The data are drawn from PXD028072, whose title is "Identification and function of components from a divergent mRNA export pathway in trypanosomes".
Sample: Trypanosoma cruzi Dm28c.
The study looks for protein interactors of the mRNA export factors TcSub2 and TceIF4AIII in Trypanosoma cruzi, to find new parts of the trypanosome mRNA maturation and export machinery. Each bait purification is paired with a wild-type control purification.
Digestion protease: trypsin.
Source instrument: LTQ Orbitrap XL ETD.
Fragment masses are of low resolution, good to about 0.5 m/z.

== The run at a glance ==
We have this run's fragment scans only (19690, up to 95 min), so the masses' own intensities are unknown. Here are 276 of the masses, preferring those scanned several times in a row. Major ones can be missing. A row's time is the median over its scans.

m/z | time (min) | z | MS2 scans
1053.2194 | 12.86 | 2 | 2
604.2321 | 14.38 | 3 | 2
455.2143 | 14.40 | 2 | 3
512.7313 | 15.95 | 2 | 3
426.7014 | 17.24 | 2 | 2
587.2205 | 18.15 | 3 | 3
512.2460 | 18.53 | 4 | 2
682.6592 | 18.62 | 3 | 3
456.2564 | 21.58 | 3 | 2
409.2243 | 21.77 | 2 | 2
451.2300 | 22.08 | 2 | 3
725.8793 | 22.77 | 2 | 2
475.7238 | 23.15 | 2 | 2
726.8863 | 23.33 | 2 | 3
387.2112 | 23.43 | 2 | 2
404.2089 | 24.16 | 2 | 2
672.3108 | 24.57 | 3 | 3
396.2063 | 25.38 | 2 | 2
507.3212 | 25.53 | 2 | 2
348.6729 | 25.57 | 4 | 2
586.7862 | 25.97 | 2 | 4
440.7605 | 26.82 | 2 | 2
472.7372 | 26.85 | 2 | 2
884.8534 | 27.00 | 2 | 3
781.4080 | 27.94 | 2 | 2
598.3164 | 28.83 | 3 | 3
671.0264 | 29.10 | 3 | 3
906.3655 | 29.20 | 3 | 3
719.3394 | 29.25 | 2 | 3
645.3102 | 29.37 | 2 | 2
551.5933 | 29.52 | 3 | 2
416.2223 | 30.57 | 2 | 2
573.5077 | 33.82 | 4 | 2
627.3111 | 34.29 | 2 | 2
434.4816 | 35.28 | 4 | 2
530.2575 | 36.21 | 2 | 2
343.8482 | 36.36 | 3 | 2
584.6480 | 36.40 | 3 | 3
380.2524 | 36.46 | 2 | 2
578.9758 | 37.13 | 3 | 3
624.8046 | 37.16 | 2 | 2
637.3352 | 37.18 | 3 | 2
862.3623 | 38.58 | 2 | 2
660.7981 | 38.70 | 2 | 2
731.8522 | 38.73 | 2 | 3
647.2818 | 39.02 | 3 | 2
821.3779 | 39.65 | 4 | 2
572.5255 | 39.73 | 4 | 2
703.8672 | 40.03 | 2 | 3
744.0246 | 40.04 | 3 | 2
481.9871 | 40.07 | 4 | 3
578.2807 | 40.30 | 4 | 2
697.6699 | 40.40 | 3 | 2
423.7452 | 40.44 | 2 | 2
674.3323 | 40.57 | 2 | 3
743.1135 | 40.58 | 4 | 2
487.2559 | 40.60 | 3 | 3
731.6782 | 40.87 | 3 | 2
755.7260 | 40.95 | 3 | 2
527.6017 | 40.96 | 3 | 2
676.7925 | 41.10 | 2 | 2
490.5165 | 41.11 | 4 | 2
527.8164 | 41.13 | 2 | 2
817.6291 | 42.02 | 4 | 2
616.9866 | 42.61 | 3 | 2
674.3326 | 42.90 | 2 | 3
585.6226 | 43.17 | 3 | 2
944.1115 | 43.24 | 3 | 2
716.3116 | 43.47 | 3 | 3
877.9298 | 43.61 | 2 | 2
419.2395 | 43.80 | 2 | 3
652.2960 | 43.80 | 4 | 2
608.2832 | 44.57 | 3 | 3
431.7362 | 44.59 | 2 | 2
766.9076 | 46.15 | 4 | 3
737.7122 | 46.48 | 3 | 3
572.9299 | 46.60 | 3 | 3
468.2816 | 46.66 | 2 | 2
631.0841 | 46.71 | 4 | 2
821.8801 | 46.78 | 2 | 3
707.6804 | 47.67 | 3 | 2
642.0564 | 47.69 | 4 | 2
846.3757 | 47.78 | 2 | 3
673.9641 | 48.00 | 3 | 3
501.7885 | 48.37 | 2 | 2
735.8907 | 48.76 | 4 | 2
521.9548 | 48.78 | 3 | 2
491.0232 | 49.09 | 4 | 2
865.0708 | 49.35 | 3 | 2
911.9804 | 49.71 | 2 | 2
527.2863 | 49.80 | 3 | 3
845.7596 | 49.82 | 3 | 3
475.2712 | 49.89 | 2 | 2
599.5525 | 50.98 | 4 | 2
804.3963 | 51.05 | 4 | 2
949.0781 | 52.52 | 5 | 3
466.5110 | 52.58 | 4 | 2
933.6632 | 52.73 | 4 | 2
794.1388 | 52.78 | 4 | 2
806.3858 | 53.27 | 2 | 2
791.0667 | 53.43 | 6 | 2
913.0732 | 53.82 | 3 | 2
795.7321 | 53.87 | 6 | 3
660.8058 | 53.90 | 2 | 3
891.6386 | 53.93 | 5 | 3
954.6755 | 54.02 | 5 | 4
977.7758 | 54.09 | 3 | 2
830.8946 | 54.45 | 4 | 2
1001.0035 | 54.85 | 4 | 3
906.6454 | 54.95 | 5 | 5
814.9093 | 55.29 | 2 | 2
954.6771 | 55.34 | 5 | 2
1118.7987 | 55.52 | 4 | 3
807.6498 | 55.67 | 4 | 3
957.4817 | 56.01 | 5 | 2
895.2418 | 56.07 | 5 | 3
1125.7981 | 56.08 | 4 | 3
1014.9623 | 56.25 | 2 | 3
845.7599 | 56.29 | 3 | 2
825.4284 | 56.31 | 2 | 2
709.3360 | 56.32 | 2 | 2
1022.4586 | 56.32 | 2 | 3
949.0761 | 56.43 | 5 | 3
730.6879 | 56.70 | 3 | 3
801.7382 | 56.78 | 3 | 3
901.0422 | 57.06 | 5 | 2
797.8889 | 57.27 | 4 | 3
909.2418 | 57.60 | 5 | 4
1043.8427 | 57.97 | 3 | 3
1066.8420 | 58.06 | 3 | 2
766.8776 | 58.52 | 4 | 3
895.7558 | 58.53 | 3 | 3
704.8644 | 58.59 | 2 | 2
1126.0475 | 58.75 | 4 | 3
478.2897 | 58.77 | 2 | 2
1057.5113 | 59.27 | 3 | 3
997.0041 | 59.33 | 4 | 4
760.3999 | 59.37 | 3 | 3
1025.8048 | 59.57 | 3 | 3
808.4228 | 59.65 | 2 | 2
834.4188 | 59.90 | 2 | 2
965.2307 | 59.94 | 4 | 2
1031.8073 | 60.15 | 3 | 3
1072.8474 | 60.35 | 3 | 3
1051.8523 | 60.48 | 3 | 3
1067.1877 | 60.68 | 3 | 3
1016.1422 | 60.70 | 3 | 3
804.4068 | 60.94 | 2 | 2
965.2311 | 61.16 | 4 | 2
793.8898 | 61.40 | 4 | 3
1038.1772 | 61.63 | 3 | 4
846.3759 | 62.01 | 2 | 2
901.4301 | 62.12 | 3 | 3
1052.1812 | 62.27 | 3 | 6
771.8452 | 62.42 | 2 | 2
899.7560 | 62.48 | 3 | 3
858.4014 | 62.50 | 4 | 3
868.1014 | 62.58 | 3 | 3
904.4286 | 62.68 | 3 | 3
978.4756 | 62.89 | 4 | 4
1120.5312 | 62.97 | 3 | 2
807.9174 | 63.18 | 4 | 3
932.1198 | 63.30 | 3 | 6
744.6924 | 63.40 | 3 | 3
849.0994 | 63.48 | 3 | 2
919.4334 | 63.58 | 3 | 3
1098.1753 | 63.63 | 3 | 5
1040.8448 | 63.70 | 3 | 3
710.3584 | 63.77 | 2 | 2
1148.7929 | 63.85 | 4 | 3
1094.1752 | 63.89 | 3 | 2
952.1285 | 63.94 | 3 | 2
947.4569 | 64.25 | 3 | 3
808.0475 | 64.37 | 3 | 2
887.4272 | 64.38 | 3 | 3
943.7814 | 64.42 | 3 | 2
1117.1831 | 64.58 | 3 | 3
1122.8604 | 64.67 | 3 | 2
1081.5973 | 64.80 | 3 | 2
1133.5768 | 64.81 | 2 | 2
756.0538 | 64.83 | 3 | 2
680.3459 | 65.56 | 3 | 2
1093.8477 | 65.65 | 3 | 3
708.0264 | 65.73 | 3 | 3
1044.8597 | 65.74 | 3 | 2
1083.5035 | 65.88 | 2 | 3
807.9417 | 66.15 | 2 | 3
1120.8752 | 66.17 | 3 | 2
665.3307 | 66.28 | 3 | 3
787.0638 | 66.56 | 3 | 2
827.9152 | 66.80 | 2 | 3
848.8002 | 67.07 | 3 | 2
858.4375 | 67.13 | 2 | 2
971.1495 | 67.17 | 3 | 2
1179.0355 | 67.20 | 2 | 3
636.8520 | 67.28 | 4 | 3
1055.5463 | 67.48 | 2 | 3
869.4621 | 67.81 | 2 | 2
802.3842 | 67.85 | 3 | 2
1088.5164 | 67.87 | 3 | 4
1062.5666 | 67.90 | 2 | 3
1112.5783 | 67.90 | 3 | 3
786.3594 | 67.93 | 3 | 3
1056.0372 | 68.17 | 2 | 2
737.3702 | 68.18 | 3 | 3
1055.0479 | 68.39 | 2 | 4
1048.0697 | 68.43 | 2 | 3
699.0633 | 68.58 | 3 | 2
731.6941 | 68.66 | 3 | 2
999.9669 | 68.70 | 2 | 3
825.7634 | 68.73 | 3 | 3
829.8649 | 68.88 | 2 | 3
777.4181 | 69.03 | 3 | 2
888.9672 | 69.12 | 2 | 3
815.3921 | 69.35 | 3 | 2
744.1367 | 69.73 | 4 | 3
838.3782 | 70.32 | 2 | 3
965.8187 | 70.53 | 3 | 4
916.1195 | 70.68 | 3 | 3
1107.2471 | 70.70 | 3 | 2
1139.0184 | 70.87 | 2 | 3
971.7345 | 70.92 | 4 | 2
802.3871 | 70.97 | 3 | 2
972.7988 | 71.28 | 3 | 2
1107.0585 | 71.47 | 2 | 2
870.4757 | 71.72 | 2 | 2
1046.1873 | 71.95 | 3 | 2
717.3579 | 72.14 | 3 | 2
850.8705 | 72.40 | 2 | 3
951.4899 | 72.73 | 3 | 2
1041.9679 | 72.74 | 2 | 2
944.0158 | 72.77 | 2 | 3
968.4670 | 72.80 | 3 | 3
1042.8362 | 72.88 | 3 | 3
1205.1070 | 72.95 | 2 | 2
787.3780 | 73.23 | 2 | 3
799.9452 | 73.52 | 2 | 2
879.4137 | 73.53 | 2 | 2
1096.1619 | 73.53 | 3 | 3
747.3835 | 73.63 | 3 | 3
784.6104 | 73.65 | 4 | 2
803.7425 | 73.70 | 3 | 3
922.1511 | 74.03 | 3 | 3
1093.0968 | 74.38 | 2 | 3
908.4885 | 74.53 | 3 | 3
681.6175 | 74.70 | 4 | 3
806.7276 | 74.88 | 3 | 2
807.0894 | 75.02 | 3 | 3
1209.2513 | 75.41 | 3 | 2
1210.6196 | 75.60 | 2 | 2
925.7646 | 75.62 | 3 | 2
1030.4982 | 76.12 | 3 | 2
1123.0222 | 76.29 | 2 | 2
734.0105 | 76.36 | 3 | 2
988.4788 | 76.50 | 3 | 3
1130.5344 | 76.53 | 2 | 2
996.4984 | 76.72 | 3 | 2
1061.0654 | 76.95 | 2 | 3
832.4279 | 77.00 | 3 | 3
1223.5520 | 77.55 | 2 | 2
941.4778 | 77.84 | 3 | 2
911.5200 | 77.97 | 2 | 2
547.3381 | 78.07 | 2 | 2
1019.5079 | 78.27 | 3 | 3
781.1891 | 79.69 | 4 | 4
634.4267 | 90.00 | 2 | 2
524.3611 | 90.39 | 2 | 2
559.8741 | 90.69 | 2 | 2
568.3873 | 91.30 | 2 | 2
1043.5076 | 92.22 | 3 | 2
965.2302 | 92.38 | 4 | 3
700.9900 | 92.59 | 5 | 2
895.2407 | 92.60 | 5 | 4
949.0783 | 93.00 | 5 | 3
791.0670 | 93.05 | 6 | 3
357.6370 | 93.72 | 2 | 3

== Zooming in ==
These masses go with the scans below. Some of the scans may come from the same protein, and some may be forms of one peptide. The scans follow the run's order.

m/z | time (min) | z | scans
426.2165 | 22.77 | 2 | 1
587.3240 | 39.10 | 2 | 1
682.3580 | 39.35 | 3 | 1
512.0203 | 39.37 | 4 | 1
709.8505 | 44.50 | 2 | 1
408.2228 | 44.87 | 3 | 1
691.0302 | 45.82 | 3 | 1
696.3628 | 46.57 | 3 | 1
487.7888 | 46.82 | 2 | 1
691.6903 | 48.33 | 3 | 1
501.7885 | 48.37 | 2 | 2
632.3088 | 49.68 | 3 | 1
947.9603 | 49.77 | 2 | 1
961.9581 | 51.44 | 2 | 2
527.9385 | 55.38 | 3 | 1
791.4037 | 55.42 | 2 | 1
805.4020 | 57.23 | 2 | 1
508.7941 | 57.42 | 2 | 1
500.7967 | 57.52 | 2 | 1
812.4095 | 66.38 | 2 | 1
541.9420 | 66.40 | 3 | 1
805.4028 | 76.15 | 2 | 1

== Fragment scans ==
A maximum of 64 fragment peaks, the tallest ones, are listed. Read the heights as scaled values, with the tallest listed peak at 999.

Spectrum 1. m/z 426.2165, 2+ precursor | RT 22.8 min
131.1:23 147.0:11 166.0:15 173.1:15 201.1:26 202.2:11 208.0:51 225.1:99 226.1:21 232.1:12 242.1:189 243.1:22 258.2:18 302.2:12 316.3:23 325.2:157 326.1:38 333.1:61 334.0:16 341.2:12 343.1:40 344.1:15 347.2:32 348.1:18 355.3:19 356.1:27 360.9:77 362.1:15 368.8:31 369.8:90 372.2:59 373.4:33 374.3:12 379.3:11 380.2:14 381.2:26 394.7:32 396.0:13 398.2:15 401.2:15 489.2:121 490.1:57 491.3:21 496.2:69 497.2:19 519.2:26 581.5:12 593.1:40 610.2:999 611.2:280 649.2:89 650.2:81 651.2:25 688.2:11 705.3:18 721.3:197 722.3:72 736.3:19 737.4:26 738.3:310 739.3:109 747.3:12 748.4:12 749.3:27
What each peak is: 333.1: y3 | 496.2: y4 | 610.2: y5 | 738.3: y6 | 369.8: y6²⁺ | 242.1: b2 | 356.1: b3 | 519.2: b4 | 721.3: y6-NH3 | 225.1: b2-NH3 | 497.2: y4 isotope | 611.2: y5 isotope | 722.3: y6-NH3 isotope | 739.3: y6 isotope
Interpretation: IQNYGEK, probability 75%

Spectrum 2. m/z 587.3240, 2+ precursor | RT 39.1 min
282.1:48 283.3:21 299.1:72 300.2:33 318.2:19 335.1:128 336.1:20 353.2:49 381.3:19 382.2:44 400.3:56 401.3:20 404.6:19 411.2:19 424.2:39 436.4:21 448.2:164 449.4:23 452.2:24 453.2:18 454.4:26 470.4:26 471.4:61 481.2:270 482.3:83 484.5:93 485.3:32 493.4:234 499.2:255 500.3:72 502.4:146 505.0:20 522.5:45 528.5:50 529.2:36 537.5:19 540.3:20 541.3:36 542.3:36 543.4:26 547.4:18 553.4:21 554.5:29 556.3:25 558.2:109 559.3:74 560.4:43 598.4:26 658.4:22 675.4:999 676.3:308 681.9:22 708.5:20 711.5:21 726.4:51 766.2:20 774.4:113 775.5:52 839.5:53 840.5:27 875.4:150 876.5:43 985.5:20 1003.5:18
What each peak is: 335.1: y2 | 448.2: y3 | 675.4: y5 | 774.4: y6 | 875.4: y7 | 502.4: y8²⁺ | 299.1: b3 | 400.3: b4 | 499.2: b5 | 598.4: b6 | 726.4: b7 | 839.5: b8 | 558.2: y4-H2O | 658.4: y5-NH3 | 985.5: y8-H2O | 493.4: y8-H2O²⁺ | 282.1: b3-NH3 | 382.2: b4-H2O | 481.2: b5-H2O | 708.5: b7-H2O | 401.3: b4 isotope | 449.4: y3 isotope | 500.3: b5 isotope | 676.3: y5 isotope | 775.5: y6 isotope | 840.5: b8 isotope | 876.5: y7 isotope
Interpretation: VAQTVVQLC[+57.0215]R, probability 99%

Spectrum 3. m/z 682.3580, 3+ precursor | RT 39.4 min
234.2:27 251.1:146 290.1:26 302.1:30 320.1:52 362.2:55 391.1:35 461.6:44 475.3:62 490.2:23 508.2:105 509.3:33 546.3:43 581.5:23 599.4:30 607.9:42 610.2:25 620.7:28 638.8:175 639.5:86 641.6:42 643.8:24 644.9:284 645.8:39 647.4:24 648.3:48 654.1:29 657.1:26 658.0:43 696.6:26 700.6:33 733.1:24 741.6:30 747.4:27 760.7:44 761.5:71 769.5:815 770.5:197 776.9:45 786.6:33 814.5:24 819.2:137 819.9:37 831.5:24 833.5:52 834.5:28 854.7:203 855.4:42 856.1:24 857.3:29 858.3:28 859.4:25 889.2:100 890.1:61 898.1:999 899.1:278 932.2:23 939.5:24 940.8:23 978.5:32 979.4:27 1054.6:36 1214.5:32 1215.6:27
What each peak is: 362.2: y3 | 475.3: y4 | 546.3: y5 | 939.5: y8 | 1054.6: y9 | 1214.5: y10 | 607.9: y10²⁺ | 769.5: y13²⁺ | 819.2: y14²⁺ | 854.7: y15²⁺ | 898.1: y16²⁺ | 644.9: y17³⁺ | 251.1: b2 | 508.2: b5 | 831.5: b8 | 889.2: y16-H2O²⁺ | 638.8: y17-H2O³⁺ | 320.1: b3-H2O | 391.1: b4-H2O | 490.2: b5-H2O | 509.3: b5 isotope | 1215.6: y10 isotope
Interpretation: IHSAVPLLC[+57.0215]DQQHAINTK, probability 99%

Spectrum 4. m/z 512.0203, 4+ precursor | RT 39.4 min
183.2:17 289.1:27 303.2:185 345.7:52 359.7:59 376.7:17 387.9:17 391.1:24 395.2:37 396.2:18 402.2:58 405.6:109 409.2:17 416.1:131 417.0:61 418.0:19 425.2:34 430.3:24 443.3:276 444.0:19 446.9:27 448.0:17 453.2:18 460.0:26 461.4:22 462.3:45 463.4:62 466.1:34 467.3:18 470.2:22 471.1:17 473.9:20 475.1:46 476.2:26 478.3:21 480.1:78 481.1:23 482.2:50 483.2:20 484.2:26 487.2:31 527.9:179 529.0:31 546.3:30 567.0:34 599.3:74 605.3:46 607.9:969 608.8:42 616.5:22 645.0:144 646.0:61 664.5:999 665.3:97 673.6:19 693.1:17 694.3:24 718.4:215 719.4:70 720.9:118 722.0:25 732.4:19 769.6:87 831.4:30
Same neutral mass as scan 3, at another charge and at about the same time. Recurring here: scan 3's b8, y5, y10²⁺, y13²⁺ and y17³⁺.
What each peak is: 546.3: y5 | 527.9: y9²⁺ | 607.9: y10²⁺ | 405.6: y10³⁺ | 664.5: y11²⁺ | 443.3: y11³⁺ | 720.9: y12²⁺ | 769.6: y13²⁺ | 645.0: y17³⁺ | 605.3: b6 | 303.2: b6²⁺ | 718.4: b7 | 831.4: b8 | 416.1: b8²⁺ | 391.1: b4-H2O | 719.4: b7 isotope
Interpretation: IHSAVPLLC[+57.0215]DQQHAINTK, probability 99%

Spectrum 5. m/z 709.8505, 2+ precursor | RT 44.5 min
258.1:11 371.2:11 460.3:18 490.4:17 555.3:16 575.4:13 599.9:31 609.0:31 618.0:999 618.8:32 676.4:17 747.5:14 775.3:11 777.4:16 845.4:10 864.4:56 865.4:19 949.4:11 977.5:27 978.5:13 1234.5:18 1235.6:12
What each peak is: 460.3: y4 | 575.4: y5 | 864.4: y8 | 977.5: y9 | 618.0: y11²⁺ | 555.3: b5 | 609.0: y11-H2O²⁺ | 865.4: y8 isotope | 978.5: y9 isotope
Interpretation: ALPC[+57.0215]LSTTDEGVR, probability 99%

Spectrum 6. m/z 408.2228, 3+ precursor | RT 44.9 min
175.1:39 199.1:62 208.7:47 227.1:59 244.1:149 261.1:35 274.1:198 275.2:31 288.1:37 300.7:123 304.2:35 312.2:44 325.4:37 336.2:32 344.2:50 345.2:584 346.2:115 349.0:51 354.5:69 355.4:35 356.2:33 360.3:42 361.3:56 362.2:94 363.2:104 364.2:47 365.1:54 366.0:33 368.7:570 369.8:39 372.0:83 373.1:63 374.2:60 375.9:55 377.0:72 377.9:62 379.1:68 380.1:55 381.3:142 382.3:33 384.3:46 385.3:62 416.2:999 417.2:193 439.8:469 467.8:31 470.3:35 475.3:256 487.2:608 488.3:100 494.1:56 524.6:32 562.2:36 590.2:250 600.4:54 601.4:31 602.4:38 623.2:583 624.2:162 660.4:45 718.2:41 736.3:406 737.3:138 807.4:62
What each peak is: 175.1: y1 | 274.1: y2 | 345.2: y3 | 416.2: y4 | 487.2: y5 | 244.1: y5²⁺ | 600.4: y6 | 300.7: y6²⁺ | 494.1: b4 | 623.2: b5 | 736.3: b6 | 368.7: b6²⁺ | 807.4: b7 | 439.8: b8²⁺ | 475.3: b9²⁺ | 417.2: y4 isotope | 488.3: y5 isotope | 624.2: b5 isotope | 737.3: b6 isotope
Interpretation: HNLEELAAAVR, probability 98%

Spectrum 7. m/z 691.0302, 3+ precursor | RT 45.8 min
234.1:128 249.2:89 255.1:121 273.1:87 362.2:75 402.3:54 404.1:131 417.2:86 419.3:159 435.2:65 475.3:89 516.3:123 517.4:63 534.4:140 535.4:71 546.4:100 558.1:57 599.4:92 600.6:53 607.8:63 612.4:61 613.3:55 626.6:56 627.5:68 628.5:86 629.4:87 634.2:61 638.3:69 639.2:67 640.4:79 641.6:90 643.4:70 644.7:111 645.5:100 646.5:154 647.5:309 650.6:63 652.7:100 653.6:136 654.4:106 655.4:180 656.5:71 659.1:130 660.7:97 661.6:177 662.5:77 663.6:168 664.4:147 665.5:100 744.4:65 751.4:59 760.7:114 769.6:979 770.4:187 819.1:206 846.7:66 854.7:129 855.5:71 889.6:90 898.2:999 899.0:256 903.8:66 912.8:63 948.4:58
Relative to scan 3, this peptide measures about 26.02 Da heavier. Shared peaks include scan 3's y3, y4, y5, y10²⁺, y13²⁺, y14²⁺, y15²⁺ and y16²⁺. Moved by the same mass: that scan's b5 to 534.4.
What each peak is: 362.2: y3 | 475.3: y4 | 546.4: y5 | 607.8: y10²⁺ | 769.6: y13²⁺ | 819.1: y14²⁺ | 854.7: y15²⁺ | 898.2: y16²⁺ | 435.2: b4 | 534.4: b5 | 744.4: b7 | 417.2: b4-H2O | 516.3: b5-H2O | 249.2: a2
Interpretation: [+26.0157]-IHSAVPLLC[+57.0215]DQQHAINTK, probability 85%

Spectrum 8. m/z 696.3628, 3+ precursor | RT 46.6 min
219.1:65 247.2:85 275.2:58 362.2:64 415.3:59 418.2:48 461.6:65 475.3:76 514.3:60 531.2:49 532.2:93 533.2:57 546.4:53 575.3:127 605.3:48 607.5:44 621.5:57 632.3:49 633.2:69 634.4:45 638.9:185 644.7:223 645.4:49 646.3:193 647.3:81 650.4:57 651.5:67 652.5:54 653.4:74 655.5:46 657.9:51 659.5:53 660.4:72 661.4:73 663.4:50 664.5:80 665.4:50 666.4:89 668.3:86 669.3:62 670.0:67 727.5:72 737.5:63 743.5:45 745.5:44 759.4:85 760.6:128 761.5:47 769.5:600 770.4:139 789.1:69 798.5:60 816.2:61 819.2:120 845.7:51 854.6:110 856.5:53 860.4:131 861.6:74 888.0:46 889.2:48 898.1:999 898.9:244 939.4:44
Compared with scan 3, the neutral mass is about 42.01 Da heavier. The peaks in common include that scan's y4, y8, y13²⁺, y14²⁺, y16²⁺ and y17³⁺.
What each peak is: 475.3: y4 | 939.4: y8 | 664.5: y11²⁺ | 769.5: y13²⁺ | 819.2: y14²⁺ | 898.1: y16²⁺ | 644.7: y17³⁺ | 575.3: b10²⁺ | 638.9: b11²⁺ | 666.4: y6-NH3 | 275.2: b2-H2O | 532.2: b5-H2O | 760.6: b7 or y13-H2O²⁺ | 854.6: y15²⁺ or b15-H2O²⁺
Interpretation: [+42.0106]-IHSAVPLLC[+57.0215]DQQHAINTK, probability 85%

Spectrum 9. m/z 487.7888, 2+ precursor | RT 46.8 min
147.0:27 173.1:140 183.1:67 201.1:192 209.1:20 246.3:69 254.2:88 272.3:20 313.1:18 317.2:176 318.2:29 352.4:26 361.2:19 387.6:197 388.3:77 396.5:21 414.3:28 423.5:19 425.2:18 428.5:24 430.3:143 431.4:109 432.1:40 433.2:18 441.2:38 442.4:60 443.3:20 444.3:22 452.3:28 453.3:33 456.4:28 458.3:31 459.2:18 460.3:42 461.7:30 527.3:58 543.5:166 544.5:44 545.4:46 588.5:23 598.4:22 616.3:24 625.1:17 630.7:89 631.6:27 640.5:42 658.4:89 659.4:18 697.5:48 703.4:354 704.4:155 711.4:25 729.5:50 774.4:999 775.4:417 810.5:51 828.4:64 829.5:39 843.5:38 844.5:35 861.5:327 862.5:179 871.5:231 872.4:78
What each peak is: 147.0: y1 | 246.3: y2 | 317.2: y3 | 430.3: y4 | 543.5: y5 | 703.4: y6 | 352.4: y6²⁺ | 774.4: y7 | 387.6: y7²⁺ | 861.5: y8 | 201.1: b2 | 432.1: b4 | 545.4: b5 | 658.4: b6 | 729.5: b7 | 828.4: b8 | 843.5: y8-H2O | 183.1: b2-H2O | 254.2: b3-H2O | 527.3: b5-H2O | 711.4: b7-H2O | 810.5: b8-H2O | 173.1: a2 | 544.5: y5 isotope | 659.4: b6 isotope | 704.4: y6 isotope | 775.4: y7 isotope | 829.5: b8 isotope | 862.5: y8 isotope
Interpretation: LSAC[+57.0215]LLAVK, probability 99%

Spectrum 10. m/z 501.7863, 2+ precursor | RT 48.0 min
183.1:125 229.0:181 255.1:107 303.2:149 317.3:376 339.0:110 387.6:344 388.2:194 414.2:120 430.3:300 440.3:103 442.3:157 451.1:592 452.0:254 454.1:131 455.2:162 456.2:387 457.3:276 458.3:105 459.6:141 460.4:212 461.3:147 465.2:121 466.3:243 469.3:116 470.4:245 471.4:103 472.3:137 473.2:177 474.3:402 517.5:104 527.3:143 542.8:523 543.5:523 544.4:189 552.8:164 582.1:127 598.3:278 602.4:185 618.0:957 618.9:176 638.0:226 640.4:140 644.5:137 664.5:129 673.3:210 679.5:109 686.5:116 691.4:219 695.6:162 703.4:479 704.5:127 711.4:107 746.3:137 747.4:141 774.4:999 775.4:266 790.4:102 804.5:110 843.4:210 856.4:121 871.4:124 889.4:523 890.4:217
Relative to scan 9, this peptide measures about 28.00 Da heavier. The peaks in common include scan 9's y3, y4, y5, y6 and y7. Shifted by that mass: scan 9's b6 to 686.5, b8 to 856.4, y8 to 889.4.
What each peak is: 317.3: y3 | 430.3: y4 | 543.5: y5 | 703.4: y6 | 774.4: y7 | 889.4: y8 | 686.5: b6 | 856.4: b8 | 442.3: b4-H2O | 544.4: y5 isotope | 704.5: y6 isotope | 775.4: y7 isotope | 890.4: y8 isotope
Interpretation: LS[+27.9949]AC[+57.0215]LLAVK, probability 85% / [+27.9949]-LSAC[+57.0215]LLAVK, probability 5%
These differ only in where the modification sits.

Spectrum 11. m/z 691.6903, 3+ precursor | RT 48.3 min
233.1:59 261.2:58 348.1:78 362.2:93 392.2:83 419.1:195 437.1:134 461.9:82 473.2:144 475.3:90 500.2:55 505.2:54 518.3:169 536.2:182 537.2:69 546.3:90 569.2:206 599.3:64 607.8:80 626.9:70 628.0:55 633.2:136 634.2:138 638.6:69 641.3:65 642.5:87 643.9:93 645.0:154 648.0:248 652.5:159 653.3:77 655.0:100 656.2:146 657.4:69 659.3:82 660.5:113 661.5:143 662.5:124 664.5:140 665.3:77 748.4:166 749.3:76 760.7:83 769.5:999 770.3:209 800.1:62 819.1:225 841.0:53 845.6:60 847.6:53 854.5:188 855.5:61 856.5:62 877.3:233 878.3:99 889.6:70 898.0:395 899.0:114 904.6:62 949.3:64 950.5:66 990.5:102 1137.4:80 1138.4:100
Against scan 3, this peptide measures about 28.00 Da heavier. Recurring here: that scan's y4, y5, y10²⁺, y13²⁺, y14²⁺, y15²⁺, y16²⁺ and y17³⁺. Shifted by that mass: scan 3's b5 to 536.2.
What each peak is: 362.2: y3 | 475.3: y4 | 546.3: y5 | 607.8: y10²⁺ | 664.5: y11²⁺ | 769.5: y13²⁺ | 819.1: y14²⁺ | 854.5: y15²⁺ | 898.0: y16²⁺ | 645.0: y17³⁺ | 437.1: b4 | 536.2: b5 | 633.2: b6 | 800.1: b14²⁺ | 856.5: b15²⁺ | 261.2: b2-H2O | 348.1: b3-H2O | 419.1: b4-H2O | 518.3: b5-H2O | 537.2: b5 isotope
Interpretation: [+27.9949]-IHSAVPLLC[+57.0215]DQQHAINTK, probability 85%

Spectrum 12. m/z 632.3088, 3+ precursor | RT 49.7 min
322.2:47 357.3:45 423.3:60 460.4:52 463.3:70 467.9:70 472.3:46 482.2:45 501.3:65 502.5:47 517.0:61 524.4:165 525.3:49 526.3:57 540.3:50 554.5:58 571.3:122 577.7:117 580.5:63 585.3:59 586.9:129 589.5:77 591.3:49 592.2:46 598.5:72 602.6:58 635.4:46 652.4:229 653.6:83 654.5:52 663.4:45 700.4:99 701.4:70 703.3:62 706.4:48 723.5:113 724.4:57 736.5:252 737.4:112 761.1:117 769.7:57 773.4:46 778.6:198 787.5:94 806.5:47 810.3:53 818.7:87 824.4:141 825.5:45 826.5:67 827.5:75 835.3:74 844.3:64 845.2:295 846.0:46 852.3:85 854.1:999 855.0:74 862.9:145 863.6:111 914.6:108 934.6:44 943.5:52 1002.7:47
What each peak is: 322.2: y2 | 423.3: y3 | 524.4: y4 | 652.4: y5 | 723.5: y6 | 824.4: y7 | 526.3: y9²⁺ | 598.5: y11²⁺ | 827.5: y15²⁺ | 862.9: y16²⁺ | 357.3: b4 | 472.3: b5 | 571.3: b6 | 700.4: b7 | 943.5: b10 | 586.9: b12²⁺ | 787.5: b16²⁺ | 706.4: y6-NH3 | 806.5: y7-H2O | 934.6: y8-H2O | 761.1: y14-H2O²⁺ | 818.7: y15-H2O²⁺ | 854.1: y16-H2O²⁺ | 577.7: b12-H2O²⁺ | 778.6: b16-H2O²⁺ | 525.3: y4 isotope | 724.4: y6 isotope | 825.5: y7 isotope
Interpretation: AVADDVEGSVQTAQTTFR, probability 99%

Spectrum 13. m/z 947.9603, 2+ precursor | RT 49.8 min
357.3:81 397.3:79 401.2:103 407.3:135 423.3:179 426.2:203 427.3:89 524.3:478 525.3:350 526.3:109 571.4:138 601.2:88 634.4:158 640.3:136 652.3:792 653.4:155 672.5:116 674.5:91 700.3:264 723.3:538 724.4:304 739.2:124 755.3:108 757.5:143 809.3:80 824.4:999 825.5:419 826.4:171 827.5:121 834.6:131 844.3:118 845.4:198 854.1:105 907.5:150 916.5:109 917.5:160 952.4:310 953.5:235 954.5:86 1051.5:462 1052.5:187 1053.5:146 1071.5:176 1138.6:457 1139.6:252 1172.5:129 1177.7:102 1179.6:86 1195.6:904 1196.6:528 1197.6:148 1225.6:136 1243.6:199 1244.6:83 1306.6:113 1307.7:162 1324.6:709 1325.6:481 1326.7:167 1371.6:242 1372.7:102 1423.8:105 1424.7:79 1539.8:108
Same neutral mass as scan 12, at another charge and at about the same time. The peaks in common include that scan's b4, b6, b7, y3, y4, y5, y6 and y7.
What each peak is: 423.3: y3 | 524.3: y4 | 652.3: y5 | 723.3: y6 | 824.4: y7 | 952.4: y8 | 1051.5: y9 | 1138.6: y10 | 1195.6: y11 | 1324.6: y12 | 1423.8: y13 | 357.3: b4 | 571.4: b6 | 700.3: b7 | 757.5: b8 | 844.3: b9 | 1071.5: b11 | 1172.5: b12 | 1243.6: b13 | 1371.6: b14 | 1306.6: y12-H2O | 739.2: b8-H2O | 1225.6: b13-H2O | 653.4: y5 isotope | 724.4: y6 isotope | 825.5: y7 isotope | 953.5: y8 isotope | 1052.5: y9 isotope | 1139.6: y10 isotope | 1196.6: y11 isotope | 1244.6: b13 isotope | 1325.6: y12 isotope | 1372.7: b14 isotope | 1424.7: y13 isotope
Interpretation: AVADDVEGSVQTAQTTFR, probability 99%

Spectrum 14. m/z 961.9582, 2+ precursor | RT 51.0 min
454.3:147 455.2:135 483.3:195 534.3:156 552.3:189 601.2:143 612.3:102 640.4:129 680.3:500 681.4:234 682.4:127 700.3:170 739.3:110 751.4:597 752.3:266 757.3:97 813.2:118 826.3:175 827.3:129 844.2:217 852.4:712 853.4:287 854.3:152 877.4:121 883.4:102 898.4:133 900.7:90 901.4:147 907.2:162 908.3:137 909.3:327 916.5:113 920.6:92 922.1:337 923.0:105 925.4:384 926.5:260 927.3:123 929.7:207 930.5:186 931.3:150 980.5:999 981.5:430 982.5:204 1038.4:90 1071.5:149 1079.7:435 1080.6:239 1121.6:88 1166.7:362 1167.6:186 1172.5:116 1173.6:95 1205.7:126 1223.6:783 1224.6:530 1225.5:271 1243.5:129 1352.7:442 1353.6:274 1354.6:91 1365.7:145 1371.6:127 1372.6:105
What each peak is: 552.3: y4 | 680.3: y5 | 751.4: y6 | 852.4: y7 | 980.5: y8 | 1079.7: y9 | 1166.7: y10 | 1223.6: y11 | 612.3: y11²⁺ | 1352.7: y12 | 700.3: b7 | 757.3: b8 | 844.2: b9 | 1071.5: b11 | 1172.5: b12 | 1243.5: b13 | 1371.6: b14 | 739.3: b8-H2O | 826.3: b9-H2O | 925.4: b10-H2O | 681.4: y5 isotope | 752.3: y6 isotope | 853.4: y7 isotope | 926.5: b10-H2O isotope | 981.5: y8 isotope | 1080.6: y9 isotope | 1167.6: y10 isotope | 1173.6: b12 isotope | 1224.6: y11 isotope | 1353.6: y12 isotope | 1372.6: b14 isotope
Interpretation: AVADDVEGSVQTAQT[+27.9949]TFR, probability 45% / AVADDVEGSVQTAQTT[+27.9949]FR, probability 45%
These differ only in where the modification sits.

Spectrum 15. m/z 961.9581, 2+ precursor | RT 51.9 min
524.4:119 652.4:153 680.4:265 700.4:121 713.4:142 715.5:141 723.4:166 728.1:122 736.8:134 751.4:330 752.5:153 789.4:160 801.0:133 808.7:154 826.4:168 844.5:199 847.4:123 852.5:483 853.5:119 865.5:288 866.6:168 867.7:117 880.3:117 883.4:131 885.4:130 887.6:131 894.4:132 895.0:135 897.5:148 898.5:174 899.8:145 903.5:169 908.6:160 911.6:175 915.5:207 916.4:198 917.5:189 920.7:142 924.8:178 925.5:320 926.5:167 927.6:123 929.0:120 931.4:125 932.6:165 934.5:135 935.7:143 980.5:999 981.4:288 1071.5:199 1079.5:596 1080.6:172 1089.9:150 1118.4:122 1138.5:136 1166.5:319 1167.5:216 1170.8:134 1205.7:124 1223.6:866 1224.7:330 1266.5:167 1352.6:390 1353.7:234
Against scan 13, the neutral mass is about 28.00 Da heavier. Shared peaks include scan 13's b7, b9, b11, y4, y5 and y6. Shifted by that mass: scan 13's y7 to 852.5, y8 to 980.5, y9 to 1079.5, y10 to 1166.5, y11 to 1223.6.
What each peak is: 524.4: y4 | 652.4: y5 | 723.4: y6 | 852.5: y7 | 980.5: y8 | 1079.5: y9 | 1166.5: y10 | 1223.6: y11 | 1352.6: y12 | 700.4: b7 | 844.5: b9 | 1071.5: b11 | 826.4: b9-H2O | 925.5: b10-H2O | 853.5: y7 isotope | 926.5: b10-H2O isotope | 981.4: y8 isotope | 1080.6: y9 isotope | 1167.5: y10 isotope | 1224.7: y11 isotope | 1353.7: y12 isotope
Interpretation: AVADDVEGSVQT[+27.9949]AQTTFR, probability 65% / AVADDVEGSVQTAQTT[+27.9949]FR, probability 10% / AVADDVEGSVQTAQT[+27.9949]TFR, probability 5%
These differ only in where the modification sits.

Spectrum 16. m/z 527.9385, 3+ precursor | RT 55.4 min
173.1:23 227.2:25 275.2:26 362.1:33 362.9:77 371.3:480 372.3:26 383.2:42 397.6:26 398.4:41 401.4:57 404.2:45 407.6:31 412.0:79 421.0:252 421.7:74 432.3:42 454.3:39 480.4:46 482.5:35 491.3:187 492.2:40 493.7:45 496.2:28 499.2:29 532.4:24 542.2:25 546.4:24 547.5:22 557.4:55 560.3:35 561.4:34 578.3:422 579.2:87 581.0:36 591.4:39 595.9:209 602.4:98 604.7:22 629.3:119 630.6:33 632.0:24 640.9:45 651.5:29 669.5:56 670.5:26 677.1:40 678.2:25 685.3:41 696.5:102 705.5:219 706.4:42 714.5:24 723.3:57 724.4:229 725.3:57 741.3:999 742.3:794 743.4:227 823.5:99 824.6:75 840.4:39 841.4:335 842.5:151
What each peak is: 275.2: y2 | 404.2: y3 | 491.3: y4 | 578.3: y5 | 741.3: y6 | 371.3: y6²⁺ | 840.4: y7 | 591.4: y10²⁺ | 640.9: y11²⁺ | 705.5: y12²⁺ | 173.1: b2 | 629.3: b6 | 841.4: b8 | 723.3: y6-H2O | 696.5: y12-H2O²⁺ | 383.2: b4-H2O | 823.5: b8-H2O | 421.0: y7²⁺ or b8²⁺ | 724.4: y6-NH3 or b7-H2O | 492.2: y4 isotope | 579.2: y5 isotope | 842.5: b8 isotope
Interpretation: ATEVLDLVYSSEQK, probability 99%

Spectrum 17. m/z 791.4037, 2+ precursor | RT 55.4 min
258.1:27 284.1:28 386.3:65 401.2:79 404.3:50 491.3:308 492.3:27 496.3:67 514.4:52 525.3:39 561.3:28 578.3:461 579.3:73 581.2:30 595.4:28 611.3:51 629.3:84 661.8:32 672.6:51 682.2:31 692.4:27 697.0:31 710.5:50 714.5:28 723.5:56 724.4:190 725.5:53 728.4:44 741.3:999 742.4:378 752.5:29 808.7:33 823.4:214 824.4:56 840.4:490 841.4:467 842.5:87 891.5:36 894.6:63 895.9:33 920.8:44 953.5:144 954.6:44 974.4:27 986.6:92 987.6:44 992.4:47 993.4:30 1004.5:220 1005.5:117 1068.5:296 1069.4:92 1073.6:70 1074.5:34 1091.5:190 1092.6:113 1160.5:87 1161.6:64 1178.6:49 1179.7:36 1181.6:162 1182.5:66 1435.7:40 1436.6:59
Same neutral mass as scan 16, in a different charge state and at about the same time. The peaks in common include that scan's b6, y3, y4, y5, y6 and y7.
What each peak is: 404.3: y3 | 491.3: y4 | 578.3: y5 | 741.3: y6 | 840.4: y7 | 953.5: y8 | 1068.5: y9 | 1181.6: y10 | 401.2: b4 | 514.4: b5 | 629.3: b6 | 1004.5: b9 | 1091.5: b10 | 1178.6: b11 | 1435.7: b13 | 258.1: y2-NH3 | 561.3: y5-NH3 | 284.1: b3-H2O | 496.3: b5-H2O | 611.3: b6-H2O | 724.4: b7-H2O | 823.4: b8-H2O | 986.6: b9-H2O | 1073.6: b10-H2O | 1160.5: b11-H2O | 714.5: a7 | 492.3: y4 isotope | 579.3: y5 isotope | 725.5: b7-H2O isotope | 824.4: b8-H2O isotope | 954.6: y8 isotope | 987.6: b9-H2O isotope | 1005.5: b9 isotope | 1069.4: y9 isotope | 1074.5: b10-H2O isotope | 1092.6: b10 isotope | 1161.6: b11-H2O isotope | 1179.7: b11 isotope | 1182.5: y10 isotope
Interpretation: ATEVLDLVYSSEQK, probability 99%

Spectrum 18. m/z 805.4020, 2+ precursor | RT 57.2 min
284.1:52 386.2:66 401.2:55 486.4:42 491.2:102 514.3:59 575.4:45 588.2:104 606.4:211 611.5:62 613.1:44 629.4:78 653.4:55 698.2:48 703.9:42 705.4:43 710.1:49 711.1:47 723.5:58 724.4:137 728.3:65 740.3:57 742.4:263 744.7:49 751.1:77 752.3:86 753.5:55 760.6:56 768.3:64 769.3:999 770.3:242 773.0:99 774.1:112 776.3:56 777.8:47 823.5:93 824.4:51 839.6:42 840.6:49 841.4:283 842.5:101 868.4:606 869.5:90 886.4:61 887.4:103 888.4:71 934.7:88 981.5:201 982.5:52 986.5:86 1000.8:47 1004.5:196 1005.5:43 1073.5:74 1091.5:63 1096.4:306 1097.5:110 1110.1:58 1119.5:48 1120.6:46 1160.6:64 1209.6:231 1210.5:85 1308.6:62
What each peak is: 491.2: y4 | 606.4: y5 | 769.3: y6 | 868.4: y7 | 981.5: y8 | 1096.4: y9 | 1209.6: y10 | 1308.6: y11 | 401.2: b4 | 514.3: b5 | 629.4: b6 | 742.4: b7 | 841.4: b8 | 1004.5: b9 | 1119.5: b10 | 386.2: y3-H2O | 588.2: y5-H2O | 752.3: y6-NH3 | 284.1: b3-H2O | 724.4: b7-H2O | 823.5: b8-H2O | 986.5: b9-H2O | 486.4: a5 | 1091.5: a10 | 770.3: y6 isotope | 824.4: b8-H2O isotope | 842.5: b8 isotope | 869.5: y7 isotope | 982.5: y8 isotope | 1005.5: b9 isotope | 1097.5: y9 isotope | 1210.5: y10 isotope
Interpretation: ATEVLDLVYS[+27.9949]SEQK, probability 45% / ATEVLDLVYSS[+27.9949]EQK, probability 40%
These differ only in where the modification sits.

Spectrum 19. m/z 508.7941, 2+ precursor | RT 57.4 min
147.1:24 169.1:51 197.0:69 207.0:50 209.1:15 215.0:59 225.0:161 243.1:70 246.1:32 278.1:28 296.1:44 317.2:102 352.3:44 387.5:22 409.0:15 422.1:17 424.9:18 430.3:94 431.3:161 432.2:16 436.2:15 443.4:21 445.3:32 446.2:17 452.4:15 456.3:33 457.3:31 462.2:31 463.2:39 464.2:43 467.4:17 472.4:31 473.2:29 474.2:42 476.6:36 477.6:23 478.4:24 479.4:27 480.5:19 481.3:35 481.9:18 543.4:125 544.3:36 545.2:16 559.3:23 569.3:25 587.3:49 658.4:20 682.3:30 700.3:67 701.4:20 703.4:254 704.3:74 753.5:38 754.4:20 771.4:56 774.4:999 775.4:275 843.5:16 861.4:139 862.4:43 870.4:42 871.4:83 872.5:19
Compared with scan 9, this peptide measures about 42.01 Da heavier. The peaks in common include that scan's y2, y3, y4, y5, y6, y6²⁺, y7 and y8. Moved by the same mass: scan 9's b2 to 243.1, b4 to 474.2, b5 to 587.3, b6 to 700.3, b7 to 771.4.
What each peak is: 147.1: y1 | 246.1: y2 | 317.2: y3 | 430.3: y4 | 543.4: y5 | 703.4: y6 | 352.3: y6²⁺ | 774.4: y7 | 861.4: y8 | 431.3: y8²⁺ | 243.1: b2 | 474.2: b4 | 587.3: b5 | 700.3: b6 | 771.4: b7 | 870.4: b8 | 225.0: b2-H2O | 296.1: b3-H2O | 569.3: b5-H2O | 682.3: b6-H2O | 215.0: a2 | 559.3: a5 | 544.3: y5 isotope | 701.4: b6 isotope | 704.3: y6 isotope | 775.4: y7 isotope | 862.4: y8 isotope
Interpretation: [+42.0106]-LSAC[+57.0215]LLAVK, probability 75%

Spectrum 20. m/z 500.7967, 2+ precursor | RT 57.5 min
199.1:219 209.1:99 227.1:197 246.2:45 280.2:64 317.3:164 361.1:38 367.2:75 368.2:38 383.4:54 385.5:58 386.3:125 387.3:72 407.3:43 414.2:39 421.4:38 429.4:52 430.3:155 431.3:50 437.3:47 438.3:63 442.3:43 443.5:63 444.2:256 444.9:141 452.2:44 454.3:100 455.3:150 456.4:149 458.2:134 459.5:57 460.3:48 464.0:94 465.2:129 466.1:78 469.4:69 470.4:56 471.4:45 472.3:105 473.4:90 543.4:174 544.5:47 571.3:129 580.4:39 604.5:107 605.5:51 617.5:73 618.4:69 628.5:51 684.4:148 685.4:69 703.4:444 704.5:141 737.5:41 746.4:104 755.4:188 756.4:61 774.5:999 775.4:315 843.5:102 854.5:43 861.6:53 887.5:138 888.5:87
Against scan 9, the neutral mass is about 26.02 Da heavier. The peaks in common include that scan's y2, y3, y4, y5, y6, y7 and y8. Moved by the same mass: that scan's b2 to 227.1, b4 to 458.2, b5 to 571.3, b6 to 684.4, b7 to 755.4.
What each peak is: 246.2: y2 | 317.3: y3 | 430.3: y4 | 543.4: y5 | 703.4: y6 | 774.5: y7 | 861.6: y8 | 227.1: b2 | 458.2: b4 | 571.3: b5 | 684.4: b6 | 755.4: b7 | 854.5: b8 | 209.1: b2-H2O | 280.2: b3-H2O | 737.5: b7-H2O | 199.1: a2 | 544.5: y5 isotope | 704.5: y6 isotope | 775.4: y7 isotope
Interpretation: [+26.0157]-LSAC[+57.0215]LLAVK, probability 85%

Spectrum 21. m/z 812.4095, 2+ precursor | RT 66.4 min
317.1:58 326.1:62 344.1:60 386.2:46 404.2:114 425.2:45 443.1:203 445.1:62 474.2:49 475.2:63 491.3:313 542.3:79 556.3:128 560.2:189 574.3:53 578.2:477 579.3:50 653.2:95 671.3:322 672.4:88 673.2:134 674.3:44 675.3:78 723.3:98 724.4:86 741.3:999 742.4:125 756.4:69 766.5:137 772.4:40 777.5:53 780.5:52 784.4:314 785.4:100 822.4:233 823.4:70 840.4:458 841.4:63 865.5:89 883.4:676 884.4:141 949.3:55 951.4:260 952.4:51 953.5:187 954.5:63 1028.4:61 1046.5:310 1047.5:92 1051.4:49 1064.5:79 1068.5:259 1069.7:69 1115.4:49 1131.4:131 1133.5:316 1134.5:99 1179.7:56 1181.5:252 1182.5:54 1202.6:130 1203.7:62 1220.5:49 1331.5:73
Against scan 16, the neutral mass is about 42.01 Da heavier. The peaks in common include scan 16's y3, y4, y5, y6 and y7. Shifted by that mass: that scan's b6 to 671.3, b8 to 883.4.
What each peak is: 404.2: y3 | 491.3: y4 | 578.2: y5 | 741.3: y6 | 840.4: y7 | 953.5: y8 | 1068.5: y9 | 1181.5: y10 | 344.1: b3 | 443.1: b4 | 556.3: b5 | 671.3: b6 | 784.4: b7 | 883.4: b8 | 1046.5: b9 | 1133.5: b10 | 1220.5: b11 | 386.2: y3-H2O | 474.2: y4-NH3 | 560.2: y5-H2O | 723.3: y6-H2O | 822.4: y7-H2O | 1051.4: y9-NH3 | 326.1: b3-H2O | 425.2: b4-H2O | 653.2: b6-H2O | 766.5: b7-H2O | 865.5: b8-H2O | 1028.4: b9-H2O | 1115.4: b10-H2O | 1202.6: b11-H2O | 579.3: y5 isotope | 672.4: b6 isotope | 742.4: y6 isotope | 785.4: b7 isotope | 841.4: y7 isotope | 884.4: b8 isotope | 954.5: y8 isotope | 1047.5: b9 isotope | 1134.5: b10 isotope | 1182.5: y10 isotope | 1203.7: b11-H2O isotope
Interpretation: [+42.0106]-ATEVLDLVYSSEQK, probability 85%

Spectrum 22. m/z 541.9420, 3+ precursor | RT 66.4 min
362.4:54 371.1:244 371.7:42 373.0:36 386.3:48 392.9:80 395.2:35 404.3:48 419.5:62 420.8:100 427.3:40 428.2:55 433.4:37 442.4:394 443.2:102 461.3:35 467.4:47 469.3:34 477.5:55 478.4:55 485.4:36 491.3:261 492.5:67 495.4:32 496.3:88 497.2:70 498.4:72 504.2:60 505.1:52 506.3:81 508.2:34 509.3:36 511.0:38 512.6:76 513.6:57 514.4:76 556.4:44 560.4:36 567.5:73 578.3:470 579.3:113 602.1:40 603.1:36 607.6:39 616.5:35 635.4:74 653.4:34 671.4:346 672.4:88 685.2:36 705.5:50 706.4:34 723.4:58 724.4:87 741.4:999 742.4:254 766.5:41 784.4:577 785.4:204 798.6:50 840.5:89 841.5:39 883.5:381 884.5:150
The same neutral mass as scan 21, in a different charge state and at about the same time. Recurring here: scan 21's b6, b7, b8, y3, y4, y5, y6 and y7.
What each peak is: 404.3: y3 | 491.3: y4 | 578.3: y5 | 741.4: y6 | 371.1: y6²⁺ | 840.5: y7 | 420.8: y7²⁺ | 556.4: b5 | 671.4: b6 | 784.4: b7 | 883.5: b8 | 442.4: b8²⁺ | 386.3: y3-H2O | 724.4: y6-NH3 | 653.4: b6-H2O | 492.5: y4 isotope | 579.3: y5 isotope | 672.4: b6 isotope | 742.4: y6 isotope | 785.4: b7 isotope | 841.5: y7 isotope | 884.5: b8 isotope
Interpretation: [+42.0106]-ATEVLDLVYSSEQK, probability 85%

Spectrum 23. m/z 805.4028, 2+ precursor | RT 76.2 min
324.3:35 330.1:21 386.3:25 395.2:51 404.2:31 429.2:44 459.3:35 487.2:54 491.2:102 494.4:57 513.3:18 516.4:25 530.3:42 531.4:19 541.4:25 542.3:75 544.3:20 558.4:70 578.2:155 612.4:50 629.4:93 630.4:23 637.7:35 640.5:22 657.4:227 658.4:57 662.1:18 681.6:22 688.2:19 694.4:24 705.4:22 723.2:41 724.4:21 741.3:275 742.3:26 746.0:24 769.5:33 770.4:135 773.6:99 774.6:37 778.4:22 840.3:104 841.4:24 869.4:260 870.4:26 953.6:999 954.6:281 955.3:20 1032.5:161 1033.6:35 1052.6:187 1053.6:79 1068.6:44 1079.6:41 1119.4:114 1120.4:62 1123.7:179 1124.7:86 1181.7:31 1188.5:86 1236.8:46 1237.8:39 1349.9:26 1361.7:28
Against scan 16, this peptide measures about 28.00 Da heavier. Recurring here: that scan's y3, y4, y5, y6, y7 and y12²⁺. Shifted by that mass: that scan's b6 to 657.4, b8 to 869.4.
What each peak is: 404.2: y3 | 491.2: y4 | 578.2: y5 | 741.3: y6 | 840.3: y7 | 953.6: y8 | 1068.6: y9 | 1181.7: y10 | 705.4: y12²⁺ | 330.1: b3 | 429.2: b4 | 542.3: b5 | 657.4: b6 | 770.4: b7 | 869.4: b8 | 1032.5: b9 | 1119.4: b10 | 386.3: y3-H2O | 1188.5: b11-H2O | 629.4: a6 | 658.4: b6 isotope | 870.4: b8 isotope | 954.6: y8 isotope | 1033.6: b9 isotope | 1120.4: b10 isotope
Interpretation: [+27.9949]-ATEVLDLVYSSEQK, probability 85%

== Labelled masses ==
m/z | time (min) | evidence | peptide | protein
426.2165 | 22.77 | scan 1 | IQNYGEK (uncertain) | Uncharacterized protein (A0A2V2UI68), if the peptide is right
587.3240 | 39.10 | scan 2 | VAQTVVQLC[+57.0215]R | Uncharacterized protein (A0A2V2UI68)
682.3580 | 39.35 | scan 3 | IHSAVPLLC[+57.0215]DQQHAINTK | Uncharacterized protein (A0A2V2UI68)
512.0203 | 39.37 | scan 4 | IHSAVPLLC[+57.0215]DQQHAINTK | Uncharacterized protein (A0A2V2UI68)
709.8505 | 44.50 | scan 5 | ALPC[+57.0215]LSTTDEGVR | Uncharacterized protein (A0A2V2UI68)
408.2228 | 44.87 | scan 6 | HNLEELAAAVR | Uncharacterized protein (A0A2V2UI68)
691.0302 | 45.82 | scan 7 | [+26.0157]-IHSAVPLLC[+57.0215]DQQHAINTK | Uncharacterized protein (A0A2V2UI68)
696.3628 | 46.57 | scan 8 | [+42.0106]-IHSAVPLLC[+57.0215]DQQHAINTK | Uncharacterized protein (A0A2V2UI68)
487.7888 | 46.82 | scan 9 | LSAC[+57.0215]LLAVK | Uncharacterized protein (A0A2V2UI68)
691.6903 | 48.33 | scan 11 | [+27.9949]-IHSAVPLLC[+57.0215]DQQHAINTK | Uncharacterized protein (A0A2V2UI68)
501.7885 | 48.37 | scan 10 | LS[+27.9949]AC[+57.0215]LLAVK (site uncertain) | Uncharacterized protein (A0A2V2UI68)
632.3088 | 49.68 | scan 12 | AVADDVEGSVQTAQTTFR | Uncharacterized protein (A0A2V2UI68)
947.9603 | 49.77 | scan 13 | AVADDVEGSVQTAQTTFR | Uncharacterized protein (A0A2V2UI68)
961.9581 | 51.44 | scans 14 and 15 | AVADDVEGSVQT[+27.9949]AQTTFR (site uncertain) | Uncharacterized protein (A0A2V2UI68)
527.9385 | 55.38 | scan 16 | ATEVLDLVYSSEQK | Uncharacterized protein (A0A2V2UI68)
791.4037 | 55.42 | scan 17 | ATEVLDLVYSSEQK | Uncharacterized protein (A0A2V2UI68)
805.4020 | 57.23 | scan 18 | ATEVLDLVYS[+27.9949]SEQK (site uncertain) | Uncharacterized protein (A0A2V2UI68)
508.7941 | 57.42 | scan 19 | [+42.0106]-LSAC[+57.0215]LLAVK (uncertain) | Uncharacterized protein (A0A2V2UI68), if the peptide is right
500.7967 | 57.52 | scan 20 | [+26.0157]-LSAC[+57.0215]LLAVK | Uncharacterized protein (A0A2V2UI68)
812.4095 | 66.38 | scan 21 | [+42.0106]-ATEVLDLVYSSEQK | Uncharacterized protein (A0A2V2UI68)
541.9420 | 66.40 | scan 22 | [+42.0106]-ATEVLDLVYSSEQK | Uncharacterized protein (A0A2V2UI68)
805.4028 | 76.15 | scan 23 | [+27.9949]-ATEVLDLVYSSEQK | Uncharacterized protein (A0A2V2UI68)

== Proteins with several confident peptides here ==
- Scans 2, 3, 4, 5, 6, 7, 8, 9, 10, 11, 12, 13, 14, 15, 16, 17, 18, 20, 21, 22 and 23: 7 peptides of Uncharacterized protein (C4B63_268g10, A0A2V2UI68). These scans cover residues 286-299, 340-348, 371-383, 407-442, 446-455 and 476-486 of its 553 residues. Scans 1 and 19 may belong here too.